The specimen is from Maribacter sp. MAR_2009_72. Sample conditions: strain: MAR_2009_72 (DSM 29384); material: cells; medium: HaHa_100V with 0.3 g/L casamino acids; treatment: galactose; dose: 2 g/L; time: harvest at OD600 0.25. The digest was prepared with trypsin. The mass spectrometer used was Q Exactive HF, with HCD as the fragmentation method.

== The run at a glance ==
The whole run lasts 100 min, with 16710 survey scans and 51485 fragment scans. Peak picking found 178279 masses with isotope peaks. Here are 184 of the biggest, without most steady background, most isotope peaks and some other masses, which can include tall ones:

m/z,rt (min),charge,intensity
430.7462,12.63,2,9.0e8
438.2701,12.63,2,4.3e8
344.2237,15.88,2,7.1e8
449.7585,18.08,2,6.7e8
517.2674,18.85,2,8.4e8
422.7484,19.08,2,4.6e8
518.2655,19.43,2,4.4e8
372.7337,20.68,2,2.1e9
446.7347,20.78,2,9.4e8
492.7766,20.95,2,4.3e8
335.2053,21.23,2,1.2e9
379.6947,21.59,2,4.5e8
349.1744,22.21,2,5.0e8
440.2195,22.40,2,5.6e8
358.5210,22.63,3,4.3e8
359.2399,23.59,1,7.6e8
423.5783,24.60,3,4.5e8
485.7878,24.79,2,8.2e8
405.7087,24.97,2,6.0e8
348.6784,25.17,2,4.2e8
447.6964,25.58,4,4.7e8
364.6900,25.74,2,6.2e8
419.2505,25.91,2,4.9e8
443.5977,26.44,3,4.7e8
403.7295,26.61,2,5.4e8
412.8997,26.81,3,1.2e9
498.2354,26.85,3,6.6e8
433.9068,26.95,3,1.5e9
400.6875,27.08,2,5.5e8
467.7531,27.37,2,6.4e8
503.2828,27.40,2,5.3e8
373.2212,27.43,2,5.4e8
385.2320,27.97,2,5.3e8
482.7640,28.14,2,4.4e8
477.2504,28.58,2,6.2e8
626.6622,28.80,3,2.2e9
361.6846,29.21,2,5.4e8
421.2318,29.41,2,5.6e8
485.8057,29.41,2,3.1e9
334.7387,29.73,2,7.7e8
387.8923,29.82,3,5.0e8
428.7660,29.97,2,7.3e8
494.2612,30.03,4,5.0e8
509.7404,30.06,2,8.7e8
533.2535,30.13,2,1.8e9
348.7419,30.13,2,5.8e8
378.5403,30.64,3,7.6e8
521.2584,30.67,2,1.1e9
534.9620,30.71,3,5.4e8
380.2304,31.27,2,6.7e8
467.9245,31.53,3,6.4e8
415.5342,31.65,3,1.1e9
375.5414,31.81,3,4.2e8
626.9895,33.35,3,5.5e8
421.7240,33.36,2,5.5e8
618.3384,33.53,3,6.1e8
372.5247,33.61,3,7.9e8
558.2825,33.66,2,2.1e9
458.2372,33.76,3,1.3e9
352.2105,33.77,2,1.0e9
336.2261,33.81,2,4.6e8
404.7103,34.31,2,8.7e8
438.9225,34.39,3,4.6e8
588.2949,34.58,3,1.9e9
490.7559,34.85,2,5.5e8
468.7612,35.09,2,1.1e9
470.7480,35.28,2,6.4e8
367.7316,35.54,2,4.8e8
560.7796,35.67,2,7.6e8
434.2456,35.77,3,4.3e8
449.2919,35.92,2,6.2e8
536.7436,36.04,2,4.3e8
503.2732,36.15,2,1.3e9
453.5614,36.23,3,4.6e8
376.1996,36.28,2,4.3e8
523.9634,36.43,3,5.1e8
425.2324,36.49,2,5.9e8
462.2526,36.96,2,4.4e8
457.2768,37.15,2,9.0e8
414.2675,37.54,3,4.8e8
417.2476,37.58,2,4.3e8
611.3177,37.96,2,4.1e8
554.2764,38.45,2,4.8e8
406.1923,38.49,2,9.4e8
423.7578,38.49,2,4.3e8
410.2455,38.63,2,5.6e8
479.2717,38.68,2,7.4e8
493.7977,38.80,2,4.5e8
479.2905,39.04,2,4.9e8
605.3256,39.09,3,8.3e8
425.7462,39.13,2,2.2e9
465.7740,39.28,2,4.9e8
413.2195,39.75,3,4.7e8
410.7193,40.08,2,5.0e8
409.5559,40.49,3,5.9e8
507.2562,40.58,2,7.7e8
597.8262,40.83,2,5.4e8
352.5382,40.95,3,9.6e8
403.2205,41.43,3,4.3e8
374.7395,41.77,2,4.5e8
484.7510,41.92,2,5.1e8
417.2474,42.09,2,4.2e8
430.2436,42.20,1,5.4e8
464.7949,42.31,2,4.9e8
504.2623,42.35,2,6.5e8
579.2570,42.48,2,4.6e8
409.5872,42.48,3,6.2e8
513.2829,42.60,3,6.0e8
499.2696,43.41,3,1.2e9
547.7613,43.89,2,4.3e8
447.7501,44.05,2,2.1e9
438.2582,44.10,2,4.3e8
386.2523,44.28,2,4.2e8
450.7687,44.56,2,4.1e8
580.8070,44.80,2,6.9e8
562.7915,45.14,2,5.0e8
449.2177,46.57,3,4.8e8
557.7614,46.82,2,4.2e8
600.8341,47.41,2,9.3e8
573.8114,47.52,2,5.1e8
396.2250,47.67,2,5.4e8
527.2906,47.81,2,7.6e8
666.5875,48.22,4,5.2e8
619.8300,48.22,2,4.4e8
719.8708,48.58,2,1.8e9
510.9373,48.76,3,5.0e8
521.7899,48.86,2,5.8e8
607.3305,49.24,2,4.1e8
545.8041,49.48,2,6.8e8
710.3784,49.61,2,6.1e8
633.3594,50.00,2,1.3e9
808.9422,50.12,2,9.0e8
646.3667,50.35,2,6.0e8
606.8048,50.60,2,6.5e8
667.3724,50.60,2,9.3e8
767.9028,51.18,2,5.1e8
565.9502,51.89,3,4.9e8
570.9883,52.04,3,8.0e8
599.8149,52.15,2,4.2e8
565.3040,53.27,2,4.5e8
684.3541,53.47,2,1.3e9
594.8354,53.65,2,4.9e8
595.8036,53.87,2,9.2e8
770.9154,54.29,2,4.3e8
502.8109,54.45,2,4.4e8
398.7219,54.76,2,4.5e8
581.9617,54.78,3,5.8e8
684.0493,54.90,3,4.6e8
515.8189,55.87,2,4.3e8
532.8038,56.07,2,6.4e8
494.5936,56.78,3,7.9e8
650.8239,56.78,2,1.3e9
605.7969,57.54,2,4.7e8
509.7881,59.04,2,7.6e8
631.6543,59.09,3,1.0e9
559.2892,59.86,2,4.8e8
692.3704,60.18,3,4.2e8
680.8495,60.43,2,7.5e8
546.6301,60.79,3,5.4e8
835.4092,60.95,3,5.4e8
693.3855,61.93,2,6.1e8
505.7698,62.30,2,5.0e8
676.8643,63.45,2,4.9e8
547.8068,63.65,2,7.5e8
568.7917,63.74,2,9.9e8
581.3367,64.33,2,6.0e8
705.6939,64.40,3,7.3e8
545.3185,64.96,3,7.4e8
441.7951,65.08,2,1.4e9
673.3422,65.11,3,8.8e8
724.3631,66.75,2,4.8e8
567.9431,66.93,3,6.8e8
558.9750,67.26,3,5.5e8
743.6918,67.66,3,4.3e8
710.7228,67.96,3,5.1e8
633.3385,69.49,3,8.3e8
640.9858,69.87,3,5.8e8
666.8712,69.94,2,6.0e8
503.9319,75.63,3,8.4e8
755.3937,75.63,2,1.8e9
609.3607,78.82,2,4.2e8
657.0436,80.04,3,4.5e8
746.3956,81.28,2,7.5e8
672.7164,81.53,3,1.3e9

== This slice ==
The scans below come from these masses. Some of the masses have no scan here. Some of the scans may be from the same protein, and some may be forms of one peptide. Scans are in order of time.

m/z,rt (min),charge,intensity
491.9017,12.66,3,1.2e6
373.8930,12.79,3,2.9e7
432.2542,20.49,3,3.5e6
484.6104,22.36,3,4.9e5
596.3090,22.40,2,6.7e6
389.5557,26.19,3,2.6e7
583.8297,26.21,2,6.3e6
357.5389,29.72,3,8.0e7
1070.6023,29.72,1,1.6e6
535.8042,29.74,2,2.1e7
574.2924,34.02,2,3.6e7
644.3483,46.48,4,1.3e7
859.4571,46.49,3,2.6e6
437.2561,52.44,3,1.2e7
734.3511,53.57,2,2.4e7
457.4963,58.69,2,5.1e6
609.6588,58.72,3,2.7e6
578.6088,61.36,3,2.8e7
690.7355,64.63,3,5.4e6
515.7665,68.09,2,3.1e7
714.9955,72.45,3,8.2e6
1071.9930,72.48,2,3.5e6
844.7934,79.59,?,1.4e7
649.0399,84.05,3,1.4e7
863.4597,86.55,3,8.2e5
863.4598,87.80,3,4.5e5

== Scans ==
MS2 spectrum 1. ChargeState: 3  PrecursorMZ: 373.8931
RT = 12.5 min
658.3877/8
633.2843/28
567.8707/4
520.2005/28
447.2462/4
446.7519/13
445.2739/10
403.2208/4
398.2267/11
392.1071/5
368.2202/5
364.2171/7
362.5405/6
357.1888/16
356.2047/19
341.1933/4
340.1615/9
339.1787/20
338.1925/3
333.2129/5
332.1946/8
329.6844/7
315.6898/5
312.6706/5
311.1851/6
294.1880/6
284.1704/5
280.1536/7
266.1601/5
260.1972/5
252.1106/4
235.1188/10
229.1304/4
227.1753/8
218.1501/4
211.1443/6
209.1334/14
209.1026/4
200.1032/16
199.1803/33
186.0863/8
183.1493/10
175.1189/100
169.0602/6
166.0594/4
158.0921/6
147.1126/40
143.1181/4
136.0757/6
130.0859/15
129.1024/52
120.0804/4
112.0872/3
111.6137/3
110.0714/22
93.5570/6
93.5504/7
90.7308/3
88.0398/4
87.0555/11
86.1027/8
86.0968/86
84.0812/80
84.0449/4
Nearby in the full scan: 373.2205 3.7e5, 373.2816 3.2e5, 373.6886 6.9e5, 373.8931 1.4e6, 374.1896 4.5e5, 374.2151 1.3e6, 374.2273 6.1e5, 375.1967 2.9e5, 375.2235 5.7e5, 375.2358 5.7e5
Fragment annotation:
* 147.1126 = y1 +K
* 218.1501 = y2 +A
* 332.1946 = y3 +N
* 445.2739 = y4 +L
* 658.3877 = y6 +NV
* 398.2267 = y7²⁺ +H
* 446.7519 = y8²⁺ +P
* 129.1024 = y1-H2O
* 130.0859 = y1-NH3
* 211.1443 = b2-NH3
* 280.1536 = b5-NH3²⁺
* 329.6844 = b6-NH3²⁺
* 368.2202 = p-NH3³⁺
* 84.0812 = imm. K-NH3
* 86.0968 = imm. L/I
* 87.0555 = imm. N
* 110.0714 = imm. H
Call: KVPHNVLNAK (99%)
From: Protein translocase subunit SecA (secA, A0A1H4PLU9, Maribacter dokdonensis)

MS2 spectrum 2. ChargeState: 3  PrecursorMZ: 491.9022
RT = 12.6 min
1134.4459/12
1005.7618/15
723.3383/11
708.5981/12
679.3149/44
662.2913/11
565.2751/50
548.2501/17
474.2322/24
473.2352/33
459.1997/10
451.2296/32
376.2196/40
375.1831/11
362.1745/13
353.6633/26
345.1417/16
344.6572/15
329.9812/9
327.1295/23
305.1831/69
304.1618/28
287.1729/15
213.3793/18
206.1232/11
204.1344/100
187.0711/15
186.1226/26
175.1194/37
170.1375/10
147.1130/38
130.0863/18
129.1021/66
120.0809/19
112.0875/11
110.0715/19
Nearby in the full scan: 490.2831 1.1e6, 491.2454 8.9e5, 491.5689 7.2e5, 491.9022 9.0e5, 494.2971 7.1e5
Fragment annotation:
* 175.1194 = y1 +R
* 304.1618 = y2 +E
* 451.2296 = y3 +F
* 565.2751 = y4 +N
* 679.3149 = y5 +N
* 723.3383 = b6
* 362.1745 = b6²⁺
* 548.2501 = y4-NH3
* 662.2913 = y5-NH3
* 353.6633 = b6-NH3²⁺
* 110.0715 = imm. H
* 112.0875 = imm. R-NH3
* 120.0809 = imm. F
Call: KVHEDNANNFER with an M+1 precursor (99%)
From: Protein translocase subunit SecA (secA, A0A1H4PLU9, Maribacter dokdonensis)

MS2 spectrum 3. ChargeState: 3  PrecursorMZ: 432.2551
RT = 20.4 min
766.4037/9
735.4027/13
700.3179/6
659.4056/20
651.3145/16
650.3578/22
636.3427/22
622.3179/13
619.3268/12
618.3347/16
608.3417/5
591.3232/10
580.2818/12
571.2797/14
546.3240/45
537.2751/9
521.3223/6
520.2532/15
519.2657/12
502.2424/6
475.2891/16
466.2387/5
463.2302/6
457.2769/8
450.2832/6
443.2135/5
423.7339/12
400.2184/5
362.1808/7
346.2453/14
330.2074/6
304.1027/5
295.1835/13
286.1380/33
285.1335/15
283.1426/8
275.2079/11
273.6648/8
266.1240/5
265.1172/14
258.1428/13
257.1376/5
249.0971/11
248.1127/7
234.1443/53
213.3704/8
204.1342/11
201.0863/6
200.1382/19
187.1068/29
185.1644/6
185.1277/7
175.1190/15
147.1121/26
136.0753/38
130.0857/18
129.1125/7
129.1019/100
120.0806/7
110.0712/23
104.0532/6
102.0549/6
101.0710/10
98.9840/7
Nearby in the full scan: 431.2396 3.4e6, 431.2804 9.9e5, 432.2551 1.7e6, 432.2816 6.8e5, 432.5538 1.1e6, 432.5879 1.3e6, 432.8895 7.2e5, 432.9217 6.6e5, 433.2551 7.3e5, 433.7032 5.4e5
Fragment annotation:
* 147.1121 = y1 +K
* 275.2079 = y2 +K
* 346.2453 = y3 +A
* 475.2891 = y4 +E
* 546.3240 = y5 +A
* 273.6648 = y5²⁺
* 659.4056 = y6 +L
* 330.2074 = y6²⁺
* 266.1240 = b2 +QH
* 537.2751 = b5 +LTG
* 636.3427 = b6 +V
* 129.1019 = y1-H2O
* 130.0857 = y1-NH3
* 457.2769 = y4-H2O
* 248.1127 = b2-H2O
* 249.0971 = b2-NH3
* 362.1808 = b3-NH3
* 463.2302 = b4-NH3
* 519.2657 = b5-H2O
* 520.2532 = b5-NH3
* 618.3347 = b6-H2O
* 101.0710 = a1
* 258.1428 = int(TGV)
* 400.2184 = int(AEAK)
* 102.0549 = imm. E
* 110.0712 = imm. H
Call: QHLTGVLAEAKK (99%)
From: Protein translocase subunit SecA (secA, A0A1H4PLU9, Maribacter dokdonensis)

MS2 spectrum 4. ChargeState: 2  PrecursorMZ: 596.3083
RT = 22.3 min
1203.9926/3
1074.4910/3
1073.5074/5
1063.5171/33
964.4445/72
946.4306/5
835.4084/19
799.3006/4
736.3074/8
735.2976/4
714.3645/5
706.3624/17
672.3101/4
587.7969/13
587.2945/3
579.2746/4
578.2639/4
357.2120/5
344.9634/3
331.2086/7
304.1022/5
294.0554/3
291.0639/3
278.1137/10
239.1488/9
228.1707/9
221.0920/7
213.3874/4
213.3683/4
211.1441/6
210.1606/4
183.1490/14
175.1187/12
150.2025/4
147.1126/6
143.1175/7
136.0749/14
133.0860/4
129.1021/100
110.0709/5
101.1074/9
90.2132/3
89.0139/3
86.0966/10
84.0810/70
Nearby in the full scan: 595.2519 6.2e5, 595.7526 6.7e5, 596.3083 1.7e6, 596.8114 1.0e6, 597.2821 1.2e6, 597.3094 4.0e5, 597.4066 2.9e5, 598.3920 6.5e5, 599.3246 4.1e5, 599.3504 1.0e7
Fragment annotation:
* 175.1187 = y1 +R
* 331.2086 = y3 +GV
* 706.3624 = y6 +NNF
* 835.4084 = y7 +E
* 964.4445 = y8 +E
* 1063.5171 = y9 +V
* 228.1707 = b2 +KV
* 357.2120 = b3 +E
* 946.4306 = y8-H2O
* 210.1606 = b2-H2O
* 211.1441 = b2-NH3
* 101.1074 = a1
* 587.7969 = p-NH3²⁺
* 84.0810 = imm. K-NH3
Call: KVEENNFGVR (99%)
From: Protein translocase subunit SecA (secA, A0A1H4PLU9, Maribacter dokdonensis)

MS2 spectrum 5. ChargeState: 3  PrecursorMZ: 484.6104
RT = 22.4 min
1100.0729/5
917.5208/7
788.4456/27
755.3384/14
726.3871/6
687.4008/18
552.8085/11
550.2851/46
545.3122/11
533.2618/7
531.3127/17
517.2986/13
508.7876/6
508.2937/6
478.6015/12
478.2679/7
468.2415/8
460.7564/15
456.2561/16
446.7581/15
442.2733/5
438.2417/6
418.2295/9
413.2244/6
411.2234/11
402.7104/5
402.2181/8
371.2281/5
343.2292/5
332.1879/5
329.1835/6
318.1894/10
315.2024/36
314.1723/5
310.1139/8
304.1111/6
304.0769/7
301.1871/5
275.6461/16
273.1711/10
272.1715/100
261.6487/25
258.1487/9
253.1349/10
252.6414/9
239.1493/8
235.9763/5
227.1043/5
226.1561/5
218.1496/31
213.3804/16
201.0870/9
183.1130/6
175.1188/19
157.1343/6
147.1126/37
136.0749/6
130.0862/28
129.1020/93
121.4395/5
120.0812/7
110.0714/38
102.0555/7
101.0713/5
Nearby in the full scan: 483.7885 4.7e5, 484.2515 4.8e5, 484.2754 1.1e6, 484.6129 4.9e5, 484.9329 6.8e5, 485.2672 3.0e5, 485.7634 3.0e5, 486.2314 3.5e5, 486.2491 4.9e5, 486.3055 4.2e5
Fragment annotation:
* 147.1126 = y1 +K
* 218.1496 = y2 +A
* 418.2295 = y4 +AE
* 531.3127 = y5 +L
* 687.4008 = y7 +GV
* 788.4456 = y8 +T
* 413.2244 = b3 +QRQ
* 550.2851 = b4 +H
* 275.6461 = b4²⁺
* 332.1879 = b5²⁺ +L
* 411.2234 = b7²⁺ +TG
* 460.7564 = b8²⁺ +V
* 517.2986 = b9²⁺ +L
* 129.1020 = y1-H2O
* 130.0862 = y1-NH3
* 329.1835 = y3-H2O
* 533.2618 = b4-NH3
* 402.2181 = b7-H2O²⁺
* 402.7104 = b7-NH3²⁺
* 508.2937 = b9-H2O²⁺
* 508.7876 = b9-NH3²⁺
* 101.0713 = a1
* 478.2679 = p-H2O³⁺
* 478.6015 = p-NH3³⁺
* 201.0870 = int(AE)
* 314.1723 = int(LAE)
* 371.2281 = int(LTGV)
* 102.0555 = imm. E
* 110.0714 = imm. H
Call: QRQHLTGVLAEAK with an M+1 precursor (99%)
From: Protein translocase subunit SecA (secA, A0A1H4PLU9, Maribacter dokdonensis)

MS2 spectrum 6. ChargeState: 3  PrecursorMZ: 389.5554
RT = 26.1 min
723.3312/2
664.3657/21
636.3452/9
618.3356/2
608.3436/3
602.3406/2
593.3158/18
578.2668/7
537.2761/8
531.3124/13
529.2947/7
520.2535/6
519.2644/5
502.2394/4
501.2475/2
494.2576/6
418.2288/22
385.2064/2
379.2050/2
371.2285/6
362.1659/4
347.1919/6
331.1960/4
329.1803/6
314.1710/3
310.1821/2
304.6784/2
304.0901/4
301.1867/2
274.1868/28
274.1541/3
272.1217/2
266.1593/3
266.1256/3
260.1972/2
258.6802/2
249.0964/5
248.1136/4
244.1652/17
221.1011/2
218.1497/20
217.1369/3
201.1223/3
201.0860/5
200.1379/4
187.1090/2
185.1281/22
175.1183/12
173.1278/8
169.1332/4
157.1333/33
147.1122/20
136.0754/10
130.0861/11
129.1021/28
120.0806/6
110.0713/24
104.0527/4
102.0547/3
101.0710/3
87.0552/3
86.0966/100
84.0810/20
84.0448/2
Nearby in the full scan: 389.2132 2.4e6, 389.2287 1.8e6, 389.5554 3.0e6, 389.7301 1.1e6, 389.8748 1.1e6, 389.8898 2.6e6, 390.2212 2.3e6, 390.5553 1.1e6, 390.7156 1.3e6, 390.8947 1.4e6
Against scan 3, this peptide measures about 128.10 Da lighter. Shared peaks include scan 3's b2, b5, b6 and y1. Moved by the same mass, divided by the ion's charge: that scan's y3 to 218.1497 (y2 here), y4 to 347.1919 (y3 here), y5 to 418.2288 (y4 here), y6 to 531.3124 (y5 here), y6²⁺ to 266.1593 (y5²⁺ here).
Fragment annotation:
* 147.1122 = y1 +K
* 218.1497 = y2 +A
* 347.1919 = y3 +E
* 418.2288 = y4 +A
* 531.3124 = y5 +L
* 266.1593 = y5²⁺
* 266.1256 = b2 +QH
* 379.2050 = b3 +L
* 537.2761 = b5 +TG
* 636.3452 = b6 +V
* 129.1021 = y1-H2O
* 130.0861 = y1-NH3
* 200.1379 = y2-H2O
* 201.1223 = y2-NH3
* 329.1803 = y3-H2O
* 248.1136 = b2-H2O
* 249.0964 = b2-NH3
* 519.2644 = b5-H2O
* 520.2535 = b5-NH3
* 618.3356 = b6-H2O
* 101.0710 = a1
* 157.1333 = int(LA-CO)
* 185.1281 = int(LA)
* 201.0860 = int(AE)
* 272.1217 = int(AEA)
* 314.1710 = int(LAE)
* 371.2285 = int(LTGV)
* 385.2064 = int(LAEA)
* 84.0448 = imm. E-H2O
* 84.0810 = imm. K-NH3
* 86.0966 = imm. L/I
* 102.0547 = imm. E
* 110.0713 = imm. H
Call: QHLTGVLAEAK (99%)
From: Protein translocase subunit SecA (secA, A0A1H4PLU9, Maribacter dokdonensis)

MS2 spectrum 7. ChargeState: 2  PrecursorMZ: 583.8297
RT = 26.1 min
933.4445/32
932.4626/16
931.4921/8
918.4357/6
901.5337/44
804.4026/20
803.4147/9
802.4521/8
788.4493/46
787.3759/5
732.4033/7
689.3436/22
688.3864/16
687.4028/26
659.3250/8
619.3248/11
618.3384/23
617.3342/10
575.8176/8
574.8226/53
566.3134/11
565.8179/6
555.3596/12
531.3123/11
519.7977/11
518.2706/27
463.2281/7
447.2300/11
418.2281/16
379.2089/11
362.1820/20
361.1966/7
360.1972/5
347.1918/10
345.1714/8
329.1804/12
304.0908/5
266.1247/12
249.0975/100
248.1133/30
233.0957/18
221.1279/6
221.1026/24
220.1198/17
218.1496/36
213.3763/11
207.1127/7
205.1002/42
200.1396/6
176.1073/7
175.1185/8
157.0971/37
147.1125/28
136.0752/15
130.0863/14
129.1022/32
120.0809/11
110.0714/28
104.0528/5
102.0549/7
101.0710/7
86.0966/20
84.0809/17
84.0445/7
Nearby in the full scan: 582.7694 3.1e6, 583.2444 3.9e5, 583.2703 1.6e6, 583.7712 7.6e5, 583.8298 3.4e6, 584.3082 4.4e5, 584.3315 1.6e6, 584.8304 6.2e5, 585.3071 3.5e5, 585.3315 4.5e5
Same neutral mass as scan 6, in a different charge state and at about the same time. Recurring here: that scan's b2, b3, y1, y2, y3, y4 and y5.
Fragment annotation:
* 147.1125 = y1 +K
* 218.1496 = y2 +A
* 347.1918 = y3 +E
* 418.2281 = y4 +A
* 531.3123 = y5 +L
* 687.4028 = y7 +GV
* 788.4493 = y8 +T
* 901.5337 = y9 +L
* 519.7977 = y10²⁺ +H
* 266.1247 = b2 +QH
* 379.2089 = b3 +L
* 129.1022 = y1-H2O
* 130.0863 = y1-NH3
* 200.1396 = y2-H2O
* 329.1804 = y3-H2O
* 248.1133 = b2-H2O
* 249.0975 = b2-NH3
* 361.1966 = b3-H2O
* 362.1820 = b3-NH3
* 463.2281 = b4-NH3
* 618.3384 = b6-H2O
* 619.3248 = b6-NH3
* 732.4033 = b7-NH3
* 802.4521 = b8-H2O
* 931.4921 = b9-H2O
* 101.0710 = a1
* 574.8226 = p-H2O²⁺
* 157.0971 = int(GV)
* 84.0445 = imm. E-H2O
* 84.0809 = imm. K-NH3
* 86.0966 = imm. L/I
* 102.0549 = imm. E
* 110.0714 = imm. H
Call: QHLTGVLAEAK (99%)
From: Protein translocase subunit SecA (secA, A0A1H4PLU9, Maribacter dokdonensis)

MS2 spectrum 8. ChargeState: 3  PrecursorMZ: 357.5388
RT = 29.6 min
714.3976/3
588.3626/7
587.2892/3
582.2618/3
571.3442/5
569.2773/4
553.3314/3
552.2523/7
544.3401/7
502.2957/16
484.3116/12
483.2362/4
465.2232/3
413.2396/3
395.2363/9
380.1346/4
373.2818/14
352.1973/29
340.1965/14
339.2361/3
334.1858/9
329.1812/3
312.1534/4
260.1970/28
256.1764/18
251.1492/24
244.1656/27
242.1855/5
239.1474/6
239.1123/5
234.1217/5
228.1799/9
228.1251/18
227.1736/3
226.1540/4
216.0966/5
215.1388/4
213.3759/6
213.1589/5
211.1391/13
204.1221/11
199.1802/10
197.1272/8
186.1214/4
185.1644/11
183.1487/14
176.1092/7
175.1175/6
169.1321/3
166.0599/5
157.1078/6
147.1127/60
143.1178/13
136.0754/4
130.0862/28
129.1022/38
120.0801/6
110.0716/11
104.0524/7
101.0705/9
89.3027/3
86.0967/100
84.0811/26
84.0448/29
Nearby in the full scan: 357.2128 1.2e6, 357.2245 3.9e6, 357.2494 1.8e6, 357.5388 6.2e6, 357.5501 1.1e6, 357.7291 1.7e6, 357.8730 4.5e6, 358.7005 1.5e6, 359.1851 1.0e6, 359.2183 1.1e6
Fragment annotation:
* 147.1127 = y1 +K
* 260.1970 = y2 +L
* 373.2818 = y3 +L
* 588.3626 = y5 +SQ
* 251.1492 = b2 +IH
* 352.1973 = b3 +T
* 483.2362 = b4 +M
* 129.1022 = y1-H2O
* 130.0862 = y1-NH3
* 242.1855 = y2-H2O
* 484.3116 = y4-NH3
* 571.3442 = y5-NH3
* 334.1858 = b3-H2O
* 465.2232 = b4-H2O
* 552.2523 = b5-H2O
* 199.1802 = int(LL-CO)
* 216.0966 = int(SQ)
* 227.1736 = int(LL)
* 239.1123 = int(HT)
* 329.1812 = int(SQL)
* 84.0448 = imm. Q-NH3
* 84.0811 = imm. K-NH3
* 86.0967 = imm. L/I
* 101.0705 = imm. Q
* 104.0524 = imm. M
* 110.0716 = imm. H
Call: IHTMSQLLK (99%)
From: Protein translocase subunit SecA (secA, A0A1H4PLU9, Maribacter dokdonensis)

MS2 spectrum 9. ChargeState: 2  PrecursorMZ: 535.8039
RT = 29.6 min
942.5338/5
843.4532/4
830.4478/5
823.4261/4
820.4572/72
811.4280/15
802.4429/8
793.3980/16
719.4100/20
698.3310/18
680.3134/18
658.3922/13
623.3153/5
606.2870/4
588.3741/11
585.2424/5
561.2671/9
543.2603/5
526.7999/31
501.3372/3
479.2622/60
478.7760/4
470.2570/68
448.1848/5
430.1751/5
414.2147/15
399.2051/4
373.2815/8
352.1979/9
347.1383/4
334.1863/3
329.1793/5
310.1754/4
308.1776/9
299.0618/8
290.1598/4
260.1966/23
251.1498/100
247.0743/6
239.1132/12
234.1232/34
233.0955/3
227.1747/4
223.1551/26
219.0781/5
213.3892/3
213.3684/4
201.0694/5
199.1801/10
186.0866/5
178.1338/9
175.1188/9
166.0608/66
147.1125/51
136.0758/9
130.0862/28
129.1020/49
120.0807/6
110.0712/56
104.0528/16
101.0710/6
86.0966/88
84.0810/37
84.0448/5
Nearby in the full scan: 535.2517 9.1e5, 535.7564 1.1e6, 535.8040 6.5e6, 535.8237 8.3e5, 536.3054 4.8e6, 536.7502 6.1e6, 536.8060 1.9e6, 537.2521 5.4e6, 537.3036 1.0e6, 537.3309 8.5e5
Same neutral mass as scan 8, at another charge and at about the same time. Shared peaks include scan 8's b2, b3, y1, y2, y3 and y5.
Fragment annotation:
* 147.1125 = y1 +K
* 260.1966 = y2 +L
* 373.2815 = y3 +L
* 501.3372 = y4 +Q
* 588.3741 = y5 +S
* 719.4100 = y6 +M
* 820.4572 = y7 +T
* 479.2622 = y8²⁺ +H
* 251.1498 = b2 +IH
* 352.1979 = b3 +T
* 698.3310 = b6 +MSQ
* 129.1020 = y1-H2O
* 130.0862 = y1-NH3
* 802.4429 = y7-H2O
* 470.2570 = y8-H2O²⁺
* 334.1863 = b3-H2O
* 680.3134 = b6-H2O
* 793.3980 = b7-H2O
* 223.1551 = a2
* 526.7999 = p-H2O²⁺
* 199.1801 = int(LL-CO)
* 201.0694 = int(MS-H2O)
* 219.0781 = int(MS)
* 227.1747 = int(LL)
* 233.0955 = int(TM)
* 239.1132 = int(HT)
* 329.1793 = int(SQL)
* 347.1383 = int(MSQ)
* 448.1848 = int(TMSQ)
* 84.0448 = imm. Q-NH3
* 84.0810 = imm. K-NH3
* 86.0966 = imm. L/I
* 101.0710 = imm. Q
* 104.0528 = imm. M
* 110.0712 = imm. H
Call: IHTMSQLLK (99%)
From: Protein translocase subunit SecA (secA, A0A1H4PLU9, Maribacter dokdonensis)

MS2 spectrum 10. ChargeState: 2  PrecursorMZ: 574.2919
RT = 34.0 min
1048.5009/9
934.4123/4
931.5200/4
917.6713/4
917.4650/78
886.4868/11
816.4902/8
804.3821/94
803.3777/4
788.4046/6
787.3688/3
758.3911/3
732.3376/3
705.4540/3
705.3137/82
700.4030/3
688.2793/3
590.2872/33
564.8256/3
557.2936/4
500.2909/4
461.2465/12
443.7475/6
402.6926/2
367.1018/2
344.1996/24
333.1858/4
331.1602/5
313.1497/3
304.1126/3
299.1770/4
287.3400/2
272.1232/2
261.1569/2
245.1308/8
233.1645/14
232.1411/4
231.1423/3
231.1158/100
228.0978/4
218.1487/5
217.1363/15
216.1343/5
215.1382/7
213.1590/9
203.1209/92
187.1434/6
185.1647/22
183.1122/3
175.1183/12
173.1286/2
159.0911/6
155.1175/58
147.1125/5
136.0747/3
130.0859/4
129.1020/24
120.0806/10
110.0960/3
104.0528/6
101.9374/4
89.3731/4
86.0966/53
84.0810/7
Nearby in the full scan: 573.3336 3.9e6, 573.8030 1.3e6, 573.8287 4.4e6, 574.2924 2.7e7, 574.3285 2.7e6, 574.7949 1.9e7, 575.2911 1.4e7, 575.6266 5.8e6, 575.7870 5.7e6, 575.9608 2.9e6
Fragment annotation:
* 175.1183 = y1 +R
* 232.1411 = y2 +G
* 333.1858 = y3 +T
* 461.2465 = y4 +Q
* 590.2872 = y5 +E
* 705.3137 = y6 +D
* 804.3821 = y7 +V
* 402.6926 = y7²⁺
* 917.4650 = y8 +I
* 1048.5009 = y9 +M
* 231.1158 = b2 +VM
* 344.1996 = b3 +I
* 688.2793 = y6-NH3
* 203.1209 = a2
* 185.1647 = int(IV-CO)
* 213.1590 = int(IV)
* 217.1363 = int(MI-CO)
* 245.1308 = int(MI)
* 86.0966 = imm. L/I
* 104.0528 = imm. M
Call: VMIVDEQTGR (99%)
From: Protein translocase subunit SecA (secA, A0A1H4PLU9, Maribacter dokdonensis)

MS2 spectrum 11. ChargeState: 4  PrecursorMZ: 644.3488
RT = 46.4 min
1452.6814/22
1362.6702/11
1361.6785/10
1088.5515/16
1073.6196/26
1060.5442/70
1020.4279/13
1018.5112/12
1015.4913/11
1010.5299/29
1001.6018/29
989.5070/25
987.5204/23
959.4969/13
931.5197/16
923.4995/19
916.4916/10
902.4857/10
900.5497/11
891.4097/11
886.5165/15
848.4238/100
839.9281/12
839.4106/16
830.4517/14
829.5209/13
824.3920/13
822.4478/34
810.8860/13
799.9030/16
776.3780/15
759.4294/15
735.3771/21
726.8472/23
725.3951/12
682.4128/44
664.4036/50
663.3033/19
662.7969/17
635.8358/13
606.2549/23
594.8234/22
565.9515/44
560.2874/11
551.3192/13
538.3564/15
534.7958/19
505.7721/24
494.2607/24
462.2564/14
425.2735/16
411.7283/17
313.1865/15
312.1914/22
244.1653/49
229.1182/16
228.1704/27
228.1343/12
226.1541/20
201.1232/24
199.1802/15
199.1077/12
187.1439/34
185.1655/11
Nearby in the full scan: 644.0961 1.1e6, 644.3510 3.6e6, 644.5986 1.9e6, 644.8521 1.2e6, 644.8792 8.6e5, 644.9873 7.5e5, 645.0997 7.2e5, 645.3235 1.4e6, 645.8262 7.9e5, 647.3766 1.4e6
Fragment annotation:
* 244.1653 = y2 +PK
* 735.3771 = y12²⁺
* 799.9030 = y13²⁺ +E
* 848.4238 = y14²⁺ +P
* 565.9515 = y14³⁺
* 1018.5112 = y18²⁺
* 199.1077 = b2 +TP
* 312.1914 = b3 +L
* 425.2735 = b4 +I
* 538.3564 = b5 +I
* 682.4128 = b7 +SG
* 226.1541 = y2-H2O
* 987.5204 = y8-NH3
* 494.2607 = y8-NH3²⁺
* 664.4036 = b7-H2O
Call: TPLIISGPVPEGDRHEFNELKPK with an M+1 precursor (90%)
From: Protein translocase subunit SecA (secA, A0A1H4PLU9, Maribacter dokdonensis)

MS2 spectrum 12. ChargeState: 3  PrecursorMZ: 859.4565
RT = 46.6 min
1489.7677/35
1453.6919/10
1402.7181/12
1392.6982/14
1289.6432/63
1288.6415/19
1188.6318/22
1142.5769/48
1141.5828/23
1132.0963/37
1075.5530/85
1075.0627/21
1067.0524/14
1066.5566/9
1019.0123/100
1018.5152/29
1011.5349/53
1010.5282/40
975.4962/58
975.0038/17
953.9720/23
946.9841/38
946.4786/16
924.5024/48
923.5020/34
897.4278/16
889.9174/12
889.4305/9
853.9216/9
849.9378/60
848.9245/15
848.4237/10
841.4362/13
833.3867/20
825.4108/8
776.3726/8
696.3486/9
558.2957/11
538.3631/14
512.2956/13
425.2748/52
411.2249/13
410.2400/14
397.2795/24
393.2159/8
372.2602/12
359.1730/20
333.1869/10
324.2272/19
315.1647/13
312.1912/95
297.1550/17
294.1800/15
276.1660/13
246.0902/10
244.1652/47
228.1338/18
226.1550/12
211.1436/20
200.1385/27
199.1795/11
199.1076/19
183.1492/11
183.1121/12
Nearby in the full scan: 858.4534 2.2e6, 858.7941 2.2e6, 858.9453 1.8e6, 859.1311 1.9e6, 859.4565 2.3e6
Fragment annotation:
* 244.1652 = y2 +PK
* 372.2602 = y3 +K
* 1142.5769 = y9
* 848.9245 = y14²⁺
* 946.9841 = y16²⁺ +PV
* 975.4962 = y17²⁺ +G
* 1019.0123 = y18²⁺ +S
* 1075.5530 = y19²⁺ +I
* 1132.0963 = y20²⁺ +I
* 1188.6318 = y21²⁺ +L
* 199.1076 = b2 +TP
* 312.1912 = b3 +L
* 425.2748 = b4 +I
* 538.3631 = b5 +I
* 849.9378 = b16²⁺
* 226.1550 = y2-H2O
* 1453.6919 = y12-NH3
* 889.4305 = y15-H2O²⁺
* 1066.5566 = y19-H2O²⁺
* 1067.0524 = y19-NH3²⁺
* 294.1800 = b3-H2O
* 841.4362 = b16-NH3²⁺
* 397.2795 = a4
* 183.1492 = int(PL-CO)
* 211.1436 = int(PL)
* 324.2272 = int(PLI)
Call: TPLIISGPVPEGDRHEFN[Deamidated]ELKPK with an M+2 precursor (90%)
From: Protein translocase subunit SecA (secA, A0A1H4PLU9, Maribacter dokdonensis)

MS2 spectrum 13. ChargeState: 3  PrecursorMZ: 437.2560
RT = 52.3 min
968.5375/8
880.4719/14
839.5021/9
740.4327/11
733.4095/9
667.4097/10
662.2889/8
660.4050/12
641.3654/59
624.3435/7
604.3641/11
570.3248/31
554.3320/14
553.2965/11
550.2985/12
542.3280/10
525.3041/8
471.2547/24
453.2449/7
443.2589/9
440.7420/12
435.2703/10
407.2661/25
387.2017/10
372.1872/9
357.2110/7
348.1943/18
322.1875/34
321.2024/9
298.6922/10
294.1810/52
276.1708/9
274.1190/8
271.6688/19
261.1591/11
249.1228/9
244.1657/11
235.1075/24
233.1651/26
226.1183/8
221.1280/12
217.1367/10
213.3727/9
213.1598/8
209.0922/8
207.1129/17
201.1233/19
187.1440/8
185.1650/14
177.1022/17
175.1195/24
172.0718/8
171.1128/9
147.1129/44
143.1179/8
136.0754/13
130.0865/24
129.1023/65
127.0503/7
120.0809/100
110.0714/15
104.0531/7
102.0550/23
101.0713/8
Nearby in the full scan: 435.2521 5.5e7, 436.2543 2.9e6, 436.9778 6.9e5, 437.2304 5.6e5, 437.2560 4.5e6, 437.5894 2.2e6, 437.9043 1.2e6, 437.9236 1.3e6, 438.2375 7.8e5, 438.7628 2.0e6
Fragment annotation:
* 147.1129 = y1 +K
* 294.1810 = y2 +F
* 407.2661 = y3 +L
* 554.3320 = y4 +F
* 641.3654 = y5 +S
* 740.4327 = y6 +V
* 839.5021 = y7 +V
* 968.5375 = y8 +E
* 471.2547 = b4
* 570.3248 = b5 +V
* 129.1023 = y1-H2O
* 130.0865 = y1-NH3
* 276.1708 = y2-H2O
* 624.3435 = y5-NH3
* 453.2449 = b4-H2O
* 553.2965 = b5-NH3
* 443.2589 = a4
* 542.3280 = a5
* 348.1943 = int(SFL)
* 357.2110 = int(KEV)
* 372.1872 = int(NKE)
* 102.0550 = imm. E
* 120.0809 = imm. F
Call: VNKEVVSFLFK (99%)
From: Protein translocase subunit SecA (secA, A0A1H4PLU9, Maribacter dokdonensis)

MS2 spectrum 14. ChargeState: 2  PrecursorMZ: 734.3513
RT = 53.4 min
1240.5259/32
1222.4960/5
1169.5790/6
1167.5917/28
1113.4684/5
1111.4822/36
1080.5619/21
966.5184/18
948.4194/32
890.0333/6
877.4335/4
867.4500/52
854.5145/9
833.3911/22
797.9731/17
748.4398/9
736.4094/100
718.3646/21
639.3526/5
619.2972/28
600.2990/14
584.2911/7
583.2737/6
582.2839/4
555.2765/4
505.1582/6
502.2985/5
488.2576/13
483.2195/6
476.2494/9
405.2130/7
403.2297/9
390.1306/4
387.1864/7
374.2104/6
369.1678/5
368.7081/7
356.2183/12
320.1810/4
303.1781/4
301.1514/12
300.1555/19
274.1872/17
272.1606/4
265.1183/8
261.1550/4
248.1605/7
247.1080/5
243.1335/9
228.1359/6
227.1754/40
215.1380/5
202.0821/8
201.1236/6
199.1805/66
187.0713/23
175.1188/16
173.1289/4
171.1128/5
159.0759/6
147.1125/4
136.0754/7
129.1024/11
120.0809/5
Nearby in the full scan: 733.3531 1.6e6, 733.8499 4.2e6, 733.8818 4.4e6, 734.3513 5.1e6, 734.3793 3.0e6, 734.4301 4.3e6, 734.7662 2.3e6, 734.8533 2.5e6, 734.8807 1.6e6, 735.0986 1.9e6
Fragment annotation:
* 175.1188 = y1 +R
* 303.1781 = y2 +Q
* 374.2104 = y3 +A
* 488.2576 = y4 +N
* 619.2972 = y5 +M
* 718.3646 = y6 +V
* 833.3911 = y7 +D
* 948.4194 = y8 +D
* 1111.4822 = y9 +Y
* 1240.5259 = y10 +E
* 227.1754 = b2 +LL
* 356.2183 = b3 +E
* 199.1805 = a2
* 136.0754 = imm. Y
Call: LLEYDDVMNAQR with an M+1 precursor (99%)
From: Protein translocase subunit SecA (secA, A0A1H4PLU9, Maribacter dokdonensis)

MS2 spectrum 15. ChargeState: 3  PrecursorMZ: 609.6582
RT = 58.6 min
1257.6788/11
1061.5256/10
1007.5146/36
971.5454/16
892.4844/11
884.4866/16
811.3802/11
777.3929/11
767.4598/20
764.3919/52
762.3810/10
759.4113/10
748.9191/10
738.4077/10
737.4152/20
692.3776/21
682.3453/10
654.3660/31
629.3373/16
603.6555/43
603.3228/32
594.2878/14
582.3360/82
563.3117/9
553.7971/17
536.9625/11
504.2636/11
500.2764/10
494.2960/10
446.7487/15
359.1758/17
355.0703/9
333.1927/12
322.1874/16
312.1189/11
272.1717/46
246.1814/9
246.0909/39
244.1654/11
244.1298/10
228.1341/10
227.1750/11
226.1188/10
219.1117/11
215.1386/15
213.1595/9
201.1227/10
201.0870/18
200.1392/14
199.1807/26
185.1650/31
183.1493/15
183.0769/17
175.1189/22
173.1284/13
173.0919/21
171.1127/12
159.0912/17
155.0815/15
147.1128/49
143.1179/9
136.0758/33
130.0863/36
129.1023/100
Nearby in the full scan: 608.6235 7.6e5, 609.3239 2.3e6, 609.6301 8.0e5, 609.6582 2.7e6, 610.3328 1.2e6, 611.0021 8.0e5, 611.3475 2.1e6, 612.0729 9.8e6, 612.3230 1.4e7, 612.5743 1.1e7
Fragment annotation:
* 147.1128 = y1 +K
* 246.1814 = y2 +V
* 494.2960 = y4 +FT
* 737.4152 = y6 +KD
* 884.4866 = y7 +F
* 692.3776 = y11²⁺
* 748.9191 = y12²⁺ +L
* 201.0870 = b2 +EA
* 129.1023 = y1-H2O
* 130.0863 = y1-NH3
* 183.0769 = b2-H2O
* 312.1189 = b3-H2O
* 682.3453 = b6-H2O
* 811.3802 = b7-H2O
* 173.0919 = a2
* 603.3228 = p-H2O³⁺
* 603.6555 = p-H2O³⁺ 13C
Call: EAELKEELFKDFTVK with an M+1 precursor (99%)
From: Protein translocase subunit SecA (secA, A0A1H4PLU9, Maribacter dokdonensis)

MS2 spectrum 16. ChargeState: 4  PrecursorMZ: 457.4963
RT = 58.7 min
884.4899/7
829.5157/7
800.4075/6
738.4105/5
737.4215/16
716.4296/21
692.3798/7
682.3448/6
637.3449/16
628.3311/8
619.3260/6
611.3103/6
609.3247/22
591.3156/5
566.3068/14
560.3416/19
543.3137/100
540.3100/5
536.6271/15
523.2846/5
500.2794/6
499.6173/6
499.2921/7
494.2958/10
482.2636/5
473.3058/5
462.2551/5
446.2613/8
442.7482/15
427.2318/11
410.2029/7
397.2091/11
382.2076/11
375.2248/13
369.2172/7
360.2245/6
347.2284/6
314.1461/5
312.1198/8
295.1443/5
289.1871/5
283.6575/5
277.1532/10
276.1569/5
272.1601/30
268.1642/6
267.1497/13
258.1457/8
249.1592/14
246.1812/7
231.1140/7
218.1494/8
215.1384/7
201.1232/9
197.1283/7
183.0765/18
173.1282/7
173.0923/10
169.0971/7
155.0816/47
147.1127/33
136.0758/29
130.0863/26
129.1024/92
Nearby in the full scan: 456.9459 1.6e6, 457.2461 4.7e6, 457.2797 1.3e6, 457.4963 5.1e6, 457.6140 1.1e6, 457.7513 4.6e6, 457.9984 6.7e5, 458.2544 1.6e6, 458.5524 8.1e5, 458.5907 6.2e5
Fragment annotation:
* 147.1127 = y1 +K
* 246.1812 = y2 +V
* 347.2284 = y3 +T
* 494.2958 = y4 +F
* 609.3247 = y5 +D
* 737.4215 = y6 +K
* 369.2172 = y6²⁺
* 884.4899 = y7 +F
* 442.7482 = y7²⁺
* 499.2921 = y8²⁺ +L
* 628.3311 = y10²⁺ +EE
* 692.3798 = y11²⁺ +K
* 499.6173 = y12³⁺ +L
* 566.3068 = y14³⁺ +AE
* 129.1024 = y1-H2O
* 130.0863 = y1-NH3
* 591.3156 = y5-H2O
* 619.3260 = y10-H2O²⁺
* 183.0765 = b2-H2O
* 312.1198 = b3-H2O
* 277.1532 = b5-H2O²⁺
* 682.3448 = b6-H2O
* 173.0923 = a2
Call: EAELKEELFKDFTVK with an M+1 precursor (99%)
From: Protein translocase subunit SecA (secA, A0A1H4PLU9, Maribacter dokdonensis)

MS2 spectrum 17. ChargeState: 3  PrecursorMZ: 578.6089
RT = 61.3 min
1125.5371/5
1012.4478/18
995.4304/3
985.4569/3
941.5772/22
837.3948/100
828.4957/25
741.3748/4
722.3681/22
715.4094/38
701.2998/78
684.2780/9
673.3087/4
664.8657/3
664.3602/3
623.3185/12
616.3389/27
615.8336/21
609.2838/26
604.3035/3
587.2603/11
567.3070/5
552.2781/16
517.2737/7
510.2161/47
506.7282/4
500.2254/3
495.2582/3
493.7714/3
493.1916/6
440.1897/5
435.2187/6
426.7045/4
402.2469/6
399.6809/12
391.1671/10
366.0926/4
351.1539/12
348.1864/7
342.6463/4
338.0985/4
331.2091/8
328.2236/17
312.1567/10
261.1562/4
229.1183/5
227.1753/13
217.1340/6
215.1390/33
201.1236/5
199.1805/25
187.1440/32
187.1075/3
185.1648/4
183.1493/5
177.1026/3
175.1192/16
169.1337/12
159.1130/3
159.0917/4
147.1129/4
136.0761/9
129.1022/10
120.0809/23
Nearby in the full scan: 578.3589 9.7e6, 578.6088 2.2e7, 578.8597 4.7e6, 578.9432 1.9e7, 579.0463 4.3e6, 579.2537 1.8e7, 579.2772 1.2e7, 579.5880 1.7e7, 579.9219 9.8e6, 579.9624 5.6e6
Fragment annotation: -
Call: no confident match

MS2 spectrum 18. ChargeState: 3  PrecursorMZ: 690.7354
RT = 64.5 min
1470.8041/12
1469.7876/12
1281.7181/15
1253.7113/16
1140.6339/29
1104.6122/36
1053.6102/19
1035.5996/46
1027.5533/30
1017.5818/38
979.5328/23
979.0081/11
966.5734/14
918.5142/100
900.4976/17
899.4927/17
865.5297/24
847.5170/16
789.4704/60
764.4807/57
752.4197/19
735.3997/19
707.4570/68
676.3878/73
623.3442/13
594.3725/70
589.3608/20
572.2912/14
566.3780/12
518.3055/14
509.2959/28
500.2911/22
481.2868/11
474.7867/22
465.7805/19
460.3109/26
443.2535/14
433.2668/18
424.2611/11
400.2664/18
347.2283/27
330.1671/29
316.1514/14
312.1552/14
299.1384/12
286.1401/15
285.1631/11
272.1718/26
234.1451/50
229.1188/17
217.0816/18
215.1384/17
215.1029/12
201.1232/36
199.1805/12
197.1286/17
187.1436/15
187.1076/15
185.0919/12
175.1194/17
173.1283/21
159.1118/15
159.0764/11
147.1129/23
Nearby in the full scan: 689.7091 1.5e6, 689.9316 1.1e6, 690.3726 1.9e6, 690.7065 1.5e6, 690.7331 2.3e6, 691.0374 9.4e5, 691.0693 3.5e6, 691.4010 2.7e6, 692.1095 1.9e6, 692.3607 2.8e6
Fragment annotation:
* 147.1129 = y1 +K
* 234.1451 = y2 +S
* 347.2283 = y3 +L
* 460.3109 = y4 +L
* 589.3608 = y5 +E
* 676.3878 = y6 +S
* 789.4704 = y7 +I
* 918.5142 = y8 +E
* 1017.5818 = y9 +V
* 509.2959 = y9²⁺
* 1104.6122 = y10 +S
* 481.2868 = b5
* 594.3725 = b6 +L
* 707.4570 = b7 +I
* 764.4807 = b8 +G
* 865.5297 = b9 +T
* 433.2668 = b9²⁺
* 966.5734 = b10 +T
* 1053.6102 = b11 +S
* 1281.7181 = b13 +VE
* 900.4976 = y8-H2O
* 500.2911 = y9-H2O²⁺
* 847.5170 = b9-H2O
* 424.2611 = b9-H2O²⁺
* 474.7867 = b10-H2O²⁺
* 1035.5996 = b11-H2O
* 518.3055 = b11-H2O²⁺
* 566.3780 = a6
* 159.0764 = int(GT)
* 159.1118 = int(SV-CO)
* 173.1283 = int(IS-CO)
* 187.1076 = int(SV)
* 197.1286 = int(PV)
* 201.1232 = int(IS)
* 217.0816 = int(SE)
* 229.1188 = int(VE)
* 312.1552 = int(EIS-H2O)
* 316.1514 = int(SVE)
* 330.1671 = int(EIS)
* 443.2535 = int(ISEL)
Call: AGRPVLIGTTSVEISELLSK (99%)
From: Protein translocase subunit SecA (secA, A0A1H4PLU9, Maribacter dokdonensis)

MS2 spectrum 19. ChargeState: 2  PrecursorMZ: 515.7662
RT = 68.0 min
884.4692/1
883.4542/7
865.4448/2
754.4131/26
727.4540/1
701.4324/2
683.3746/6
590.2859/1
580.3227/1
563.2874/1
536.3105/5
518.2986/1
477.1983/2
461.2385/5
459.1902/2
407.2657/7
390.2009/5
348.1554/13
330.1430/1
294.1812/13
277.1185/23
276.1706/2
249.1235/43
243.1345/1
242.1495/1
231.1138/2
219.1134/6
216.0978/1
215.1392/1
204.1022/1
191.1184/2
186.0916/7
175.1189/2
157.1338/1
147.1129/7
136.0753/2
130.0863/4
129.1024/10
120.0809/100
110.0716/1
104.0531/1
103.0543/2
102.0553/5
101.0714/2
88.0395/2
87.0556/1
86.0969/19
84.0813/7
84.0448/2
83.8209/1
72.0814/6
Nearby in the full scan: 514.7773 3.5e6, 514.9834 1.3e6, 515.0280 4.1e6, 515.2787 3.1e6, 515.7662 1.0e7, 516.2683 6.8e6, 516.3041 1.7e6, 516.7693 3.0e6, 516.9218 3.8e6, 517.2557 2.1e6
Fragment annotation:
* 147.1129 = y1 +K
* 294.1812 = y2 +F
* 407.2657 = y3 +L
* 536.3105 = y4 +E
* 683.3746 = y5 +F
* 754.4131 = y6 +A
* 883.4542 = y7 +E
* 277.1185 = b2 +FE
* 348.1554 = b3 +A
* 129.1024 = y1-H2O
* 130.0863 = y1-NH3
* 276.1706 = y2-H2O
* 518.2986 = y4-H2O
* 865.4448 = y7-H2O
* 330.1430 = b3-H2O
* 249.1235 = a2
* 191.1184 = int(AF-CO)
* 215.1392 = int(EL-CO)
* 219.1134 = int(AF)
* 243.1345 = int(EL)
* 390.2009 = int(FEL)
* 461.2385 = int(AFEL)
* 477.1983 = int(EAFE)
* 84.0448 = imm. E-H2O
* 84.0813 = imm. K-NH3
* 86.0969 = imm. L/I
* 102.0553 = imm. E
* 120.0809 = imm. F
Call: FEAFELFK (99%)
From: Protein translocase subunit SecA (secA, A0A1H4PLU9, Maribacter dokdonensis)

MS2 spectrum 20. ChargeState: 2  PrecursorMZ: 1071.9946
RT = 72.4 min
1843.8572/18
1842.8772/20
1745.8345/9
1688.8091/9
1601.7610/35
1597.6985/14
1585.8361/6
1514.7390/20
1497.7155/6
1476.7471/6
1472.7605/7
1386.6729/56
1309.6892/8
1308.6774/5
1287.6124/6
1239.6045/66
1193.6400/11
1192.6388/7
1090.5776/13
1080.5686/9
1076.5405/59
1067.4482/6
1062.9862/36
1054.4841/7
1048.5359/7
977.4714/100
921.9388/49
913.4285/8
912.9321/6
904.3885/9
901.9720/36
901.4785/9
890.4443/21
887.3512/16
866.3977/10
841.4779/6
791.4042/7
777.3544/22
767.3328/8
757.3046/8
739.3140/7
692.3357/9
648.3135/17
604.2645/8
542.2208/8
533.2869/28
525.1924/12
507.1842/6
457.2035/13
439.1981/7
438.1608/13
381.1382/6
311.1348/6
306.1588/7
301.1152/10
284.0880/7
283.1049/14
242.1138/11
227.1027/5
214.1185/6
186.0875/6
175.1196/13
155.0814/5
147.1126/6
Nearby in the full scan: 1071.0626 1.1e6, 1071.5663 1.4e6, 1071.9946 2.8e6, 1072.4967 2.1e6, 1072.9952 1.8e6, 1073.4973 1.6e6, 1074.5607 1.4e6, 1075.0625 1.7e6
Fragment annotation:
* 175.1196 = y1 +R
* 306.1588 = y2 +M
* 533.2869 = y4 +NL
* 648.3135 = y5 +D
* 777.3544 = y6 +E
* 890.4443 = y7 +L
* 977.4714 = y8 +S
* 1076.5405 = y9 +V
* 1239.6045 = y10 +Y
* 1386.6729 = y11 +F
* 1514.7390 = y12 +Q
* 1601.7610 = y13 +S
* 1688.8091 = y14 +S
* 1745.8345 = y15 +G
* 1842.8772 = y16 +P
* 921.9388 = y16²⁺
* 186.0875 = b2 +QG
* 301.1152 = b3 +D
* 542.2208 = b6 +PGS
* 757.3046 = b8 +SQ
* 904.3885 = b9 +F
* 1067.4482 = b10 +Y
* 1497.7155 = y12-NH3
* 912.9321 = y16-H2O²⁺
* 913.4285 = y16-NH3²⁺
* 283.1049 = b3-H2O
* 284.0880 = b3-NH3
* 381.1382 = b4-NH3
* 438.1608 = b5-NH3
* 525.1924 = b6-NH3
* 739.3140 = b8-H2O
* 887.3512 = b9-NH3
* 1062.9862 = p-H2O²⁺
* 155.0814 = int(PG)
* 242.1138 = int(PGS)
* 439.1981 = int(QFY)
* 457.2035 = int(PGSSQ)
Call: QGDPGSSQFYVSLEDNLMR (99%)
From: Protein translocase subunit SecA (secA, A0A1H4PLU9, Maribacter dokdonensis)

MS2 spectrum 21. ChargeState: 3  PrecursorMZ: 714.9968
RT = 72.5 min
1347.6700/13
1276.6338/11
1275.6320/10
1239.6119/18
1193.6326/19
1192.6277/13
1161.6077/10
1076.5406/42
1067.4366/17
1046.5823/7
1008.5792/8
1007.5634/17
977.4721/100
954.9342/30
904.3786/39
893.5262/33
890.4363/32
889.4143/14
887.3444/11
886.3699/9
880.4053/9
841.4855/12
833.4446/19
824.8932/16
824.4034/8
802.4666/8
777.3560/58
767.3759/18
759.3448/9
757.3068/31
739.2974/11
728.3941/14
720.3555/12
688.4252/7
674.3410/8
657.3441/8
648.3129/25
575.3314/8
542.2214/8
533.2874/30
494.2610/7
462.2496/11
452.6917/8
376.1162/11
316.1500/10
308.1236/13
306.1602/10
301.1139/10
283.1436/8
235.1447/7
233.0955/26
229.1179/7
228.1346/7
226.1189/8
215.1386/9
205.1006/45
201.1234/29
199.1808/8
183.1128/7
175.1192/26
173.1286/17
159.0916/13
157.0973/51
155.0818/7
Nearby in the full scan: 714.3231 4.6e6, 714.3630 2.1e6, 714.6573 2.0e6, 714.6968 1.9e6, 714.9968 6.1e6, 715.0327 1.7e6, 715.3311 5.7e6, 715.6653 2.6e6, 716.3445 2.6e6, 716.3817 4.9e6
Same neutral mass as scan 20, at another charge and at about the same time. The peaks in common include scan 20's y2, y4, y5, y6, y7, y8, y9 and y10.
Fragment annotation:
* 175.1192 = y1 +R
* 306.1602 = y2 +M
* 533.2874 = y4 +NL
* 648.3129 = y5 +D
* 777.3560 = y6 +E
* 890.4363 = y7 +L
* 977.4721 = y8 +S
* 1076.5406 = y9 +V
* 1239.6119 = y10 +Y
* 301.1139 = b3 +QGD
* 542.2214 = b6 +PGS
* 757.3068 = b8 +SQ
* 904.3786 = b9 +F
* 1067.4366 = b10 +Y
* 316.1500 = y5-NH3²⁺
* 759.3448 = y6-H2O
* 739.2974 = b8-H2O
* 886.3699 = b9-H2O
* 887.3444 = b9-NH3
* 155.0818 = int(PG)
* 173.1286 = int(SL-CO)
* 183.1128 = int(SL-H2O)
* 201.1234 = int(SL)
* 228.1346 = int(NL)
Call: QGDPGSSQFYVSLEDNLMR (99%)
From: Protein translocase subunit SecA (secA, A0A1H4PLU9, Maribacter dokdonensis)

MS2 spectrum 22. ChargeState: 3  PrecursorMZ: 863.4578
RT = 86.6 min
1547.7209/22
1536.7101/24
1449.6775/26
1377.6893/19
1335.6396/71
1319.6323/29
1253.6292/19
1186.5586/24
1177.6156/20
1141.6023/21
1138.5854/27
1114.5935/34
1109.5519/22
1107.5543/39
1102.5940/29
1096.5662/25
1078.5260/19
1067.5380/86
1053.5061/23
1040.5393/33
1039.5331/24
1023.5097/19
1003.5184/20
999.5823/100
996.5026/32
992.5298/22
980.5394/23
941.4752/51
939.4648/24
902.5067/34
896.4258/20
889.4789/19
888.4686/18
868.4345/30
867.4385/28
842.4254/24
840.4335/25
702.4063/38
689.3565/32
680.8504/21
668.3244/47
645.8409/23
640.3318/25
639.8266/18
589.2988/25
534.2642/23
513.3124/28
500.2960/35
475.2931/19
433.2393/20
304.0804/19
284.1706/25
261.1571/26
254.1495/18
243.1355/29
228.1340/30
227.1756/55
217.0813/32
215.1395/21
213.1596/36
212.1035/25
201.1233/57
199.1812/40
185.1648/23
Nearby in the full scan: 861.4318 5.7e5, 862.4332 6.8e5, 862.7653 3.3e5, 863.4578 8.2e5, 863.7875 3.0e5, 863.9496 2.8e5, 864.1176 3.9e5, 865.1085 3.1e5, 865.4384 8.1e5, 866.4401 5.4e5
Fragment annotation:
* 840.4335 = y6
* 941.4752 = y7 +T
* 1040.5393 = y8 +V
* 1141.6023 = y9 +T
* 1023.5097 = y8-NH3
* 980.5394 = b9-H2O
Call: ENVKIEALTQTFATVTLQNYFR with an M+2 precursor (55%)
From: Protein translocase subunit SecA (secA, A0A1H4PLU9, Maribacter dokdonensis), if the peptide is right

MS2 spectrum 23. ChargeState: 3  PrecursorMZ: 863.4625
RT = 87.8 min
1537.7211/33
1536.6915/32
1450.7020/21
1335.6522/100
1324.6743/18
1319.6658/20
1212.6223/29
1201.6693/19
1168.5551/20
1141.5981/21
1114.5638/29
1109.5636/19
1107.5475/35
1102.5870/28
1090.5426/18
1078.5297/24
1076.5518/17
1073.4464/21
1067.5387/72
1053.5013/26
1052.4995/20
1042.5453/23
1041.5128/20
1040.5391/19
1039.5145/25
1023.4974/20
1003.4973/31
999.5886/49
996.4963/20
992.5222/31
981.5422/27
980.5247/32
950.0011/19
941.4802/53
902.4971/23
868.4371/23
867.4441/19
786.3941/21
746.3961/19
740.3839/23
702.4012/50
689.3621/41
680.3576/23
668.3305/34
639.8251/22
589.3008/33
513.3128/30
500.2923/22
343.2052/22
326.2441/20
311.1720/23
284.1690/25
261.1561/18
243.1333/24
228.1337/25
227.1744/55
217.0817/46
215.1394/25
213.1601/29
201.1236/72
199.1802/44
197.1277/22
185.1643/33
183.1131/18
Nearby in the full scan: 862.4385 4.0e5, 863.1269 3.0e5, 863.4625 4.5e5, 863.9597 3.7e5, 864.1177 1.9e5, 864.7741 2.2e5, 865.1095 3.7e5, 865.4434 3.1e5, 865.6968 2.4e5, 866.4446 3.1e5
Fragment annotation:
* 243.1333 = y3²⁺ +YFR
* 941.4802 = y7
* 1040.5391 = y8 +V
* 1141.5981 = y9 +T
* 1212.6223 = y10 +A
* 680.3576 = y11²⁺ +F
* 786.3941 = y13-NH3²⁺
* 980.5247 = b9-H2O
* 981.5422 = b9-NH3
* 1109.5636 = b10-NH3
* 1042.5453 = b19-H2O²⁺
Call: ENVKIEALTQTFATVTLQNYFR with an M+2 precursor (60%)
From: Protein translocase subunit SecA (secA, A0A1H4PLU9, Maribacter dokdonensis), if the peptide is right

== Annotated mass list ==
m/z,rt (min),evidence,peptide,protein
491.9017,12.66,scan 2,KVHEDNANNFER with an M+1 precursor,secA
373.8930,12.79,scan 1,KVPHNVLNAK,secA
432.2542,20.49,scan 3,QHLTGVLAEAKK,secA
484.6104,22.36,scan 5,QRQHLTGVLAEAK with an M+1 precursor,secA
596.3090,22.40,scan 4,KVEENNFGVR,secA
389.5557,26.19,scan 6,QHLTGVLAEAK,secA
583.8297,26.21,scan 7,QHLTGVLAEAK,secA
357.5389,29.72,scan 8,IHTMSQLLK,secA
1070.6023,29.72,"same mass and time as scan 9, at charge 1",IHTMSQLLK,secA
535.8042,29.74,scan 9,IHTMSQLLK,secA
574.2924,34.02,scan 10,VMIVDEQTGR,secA
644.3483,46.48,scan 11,TPLIISGPVPEGDRHEFNELKPK with an M+1 precursor,secA
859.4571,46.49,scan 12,TPLIISGPVPEGDRHEFN[Deamidated]ELKPK with an M+2 precursor,secA
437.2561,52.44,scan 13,VNKEVVSFLFK,secA
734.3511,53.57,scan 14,LLEYDDVMNAQR with an M+1 precursor,secA
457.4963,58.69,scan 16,EAELKEELFKDFTVK with an M+1 precursor,secA
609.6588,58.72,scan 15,EAELKEELFKDFTVK with an M+1 precursor,secA
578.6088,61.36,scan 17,no label,-
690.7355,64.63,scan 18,AGRPVLIGTTSVEISELLSK,secA
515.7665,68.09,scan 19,FEAFELFK,secA
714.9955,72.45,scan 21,QGDPGSSQFYVSLEDNLMR,secA
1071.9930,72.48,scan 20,QGDPGSSQFYVSLEDNLMR,secA
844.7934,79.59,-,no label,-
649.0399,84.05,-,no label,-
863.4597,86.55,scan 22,ENVKIEALTQTFATVTLQNYFR with an M+2 precursor (uncertain),"secA, if the peptide is right"
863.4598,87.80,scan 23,ENVKIEALTQTFATVTLQNYFR with an M+2 precursor (uncertain),"secA, if the peptide is right"

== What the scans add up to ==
- Scans 1, 2, 3, 4, 5, 6, 7, 8, 9, 10, 11, 12, 13, 14, 15, 16, 18, 19, 20 and 21: 15 peptides of Protein translocase subunit SecA (secA, A0A1H4PLU9, Maribacter dokdonensis). These scans cover residues 312-334, 342-355, 469-483, 487-495, 513-522, 628-647, 653-662, 729-747, 784-793, 796-807, 907-918, 994-1001 and 1007-1017 of its 1119 residues. Scans 22 and 23 may belong here too.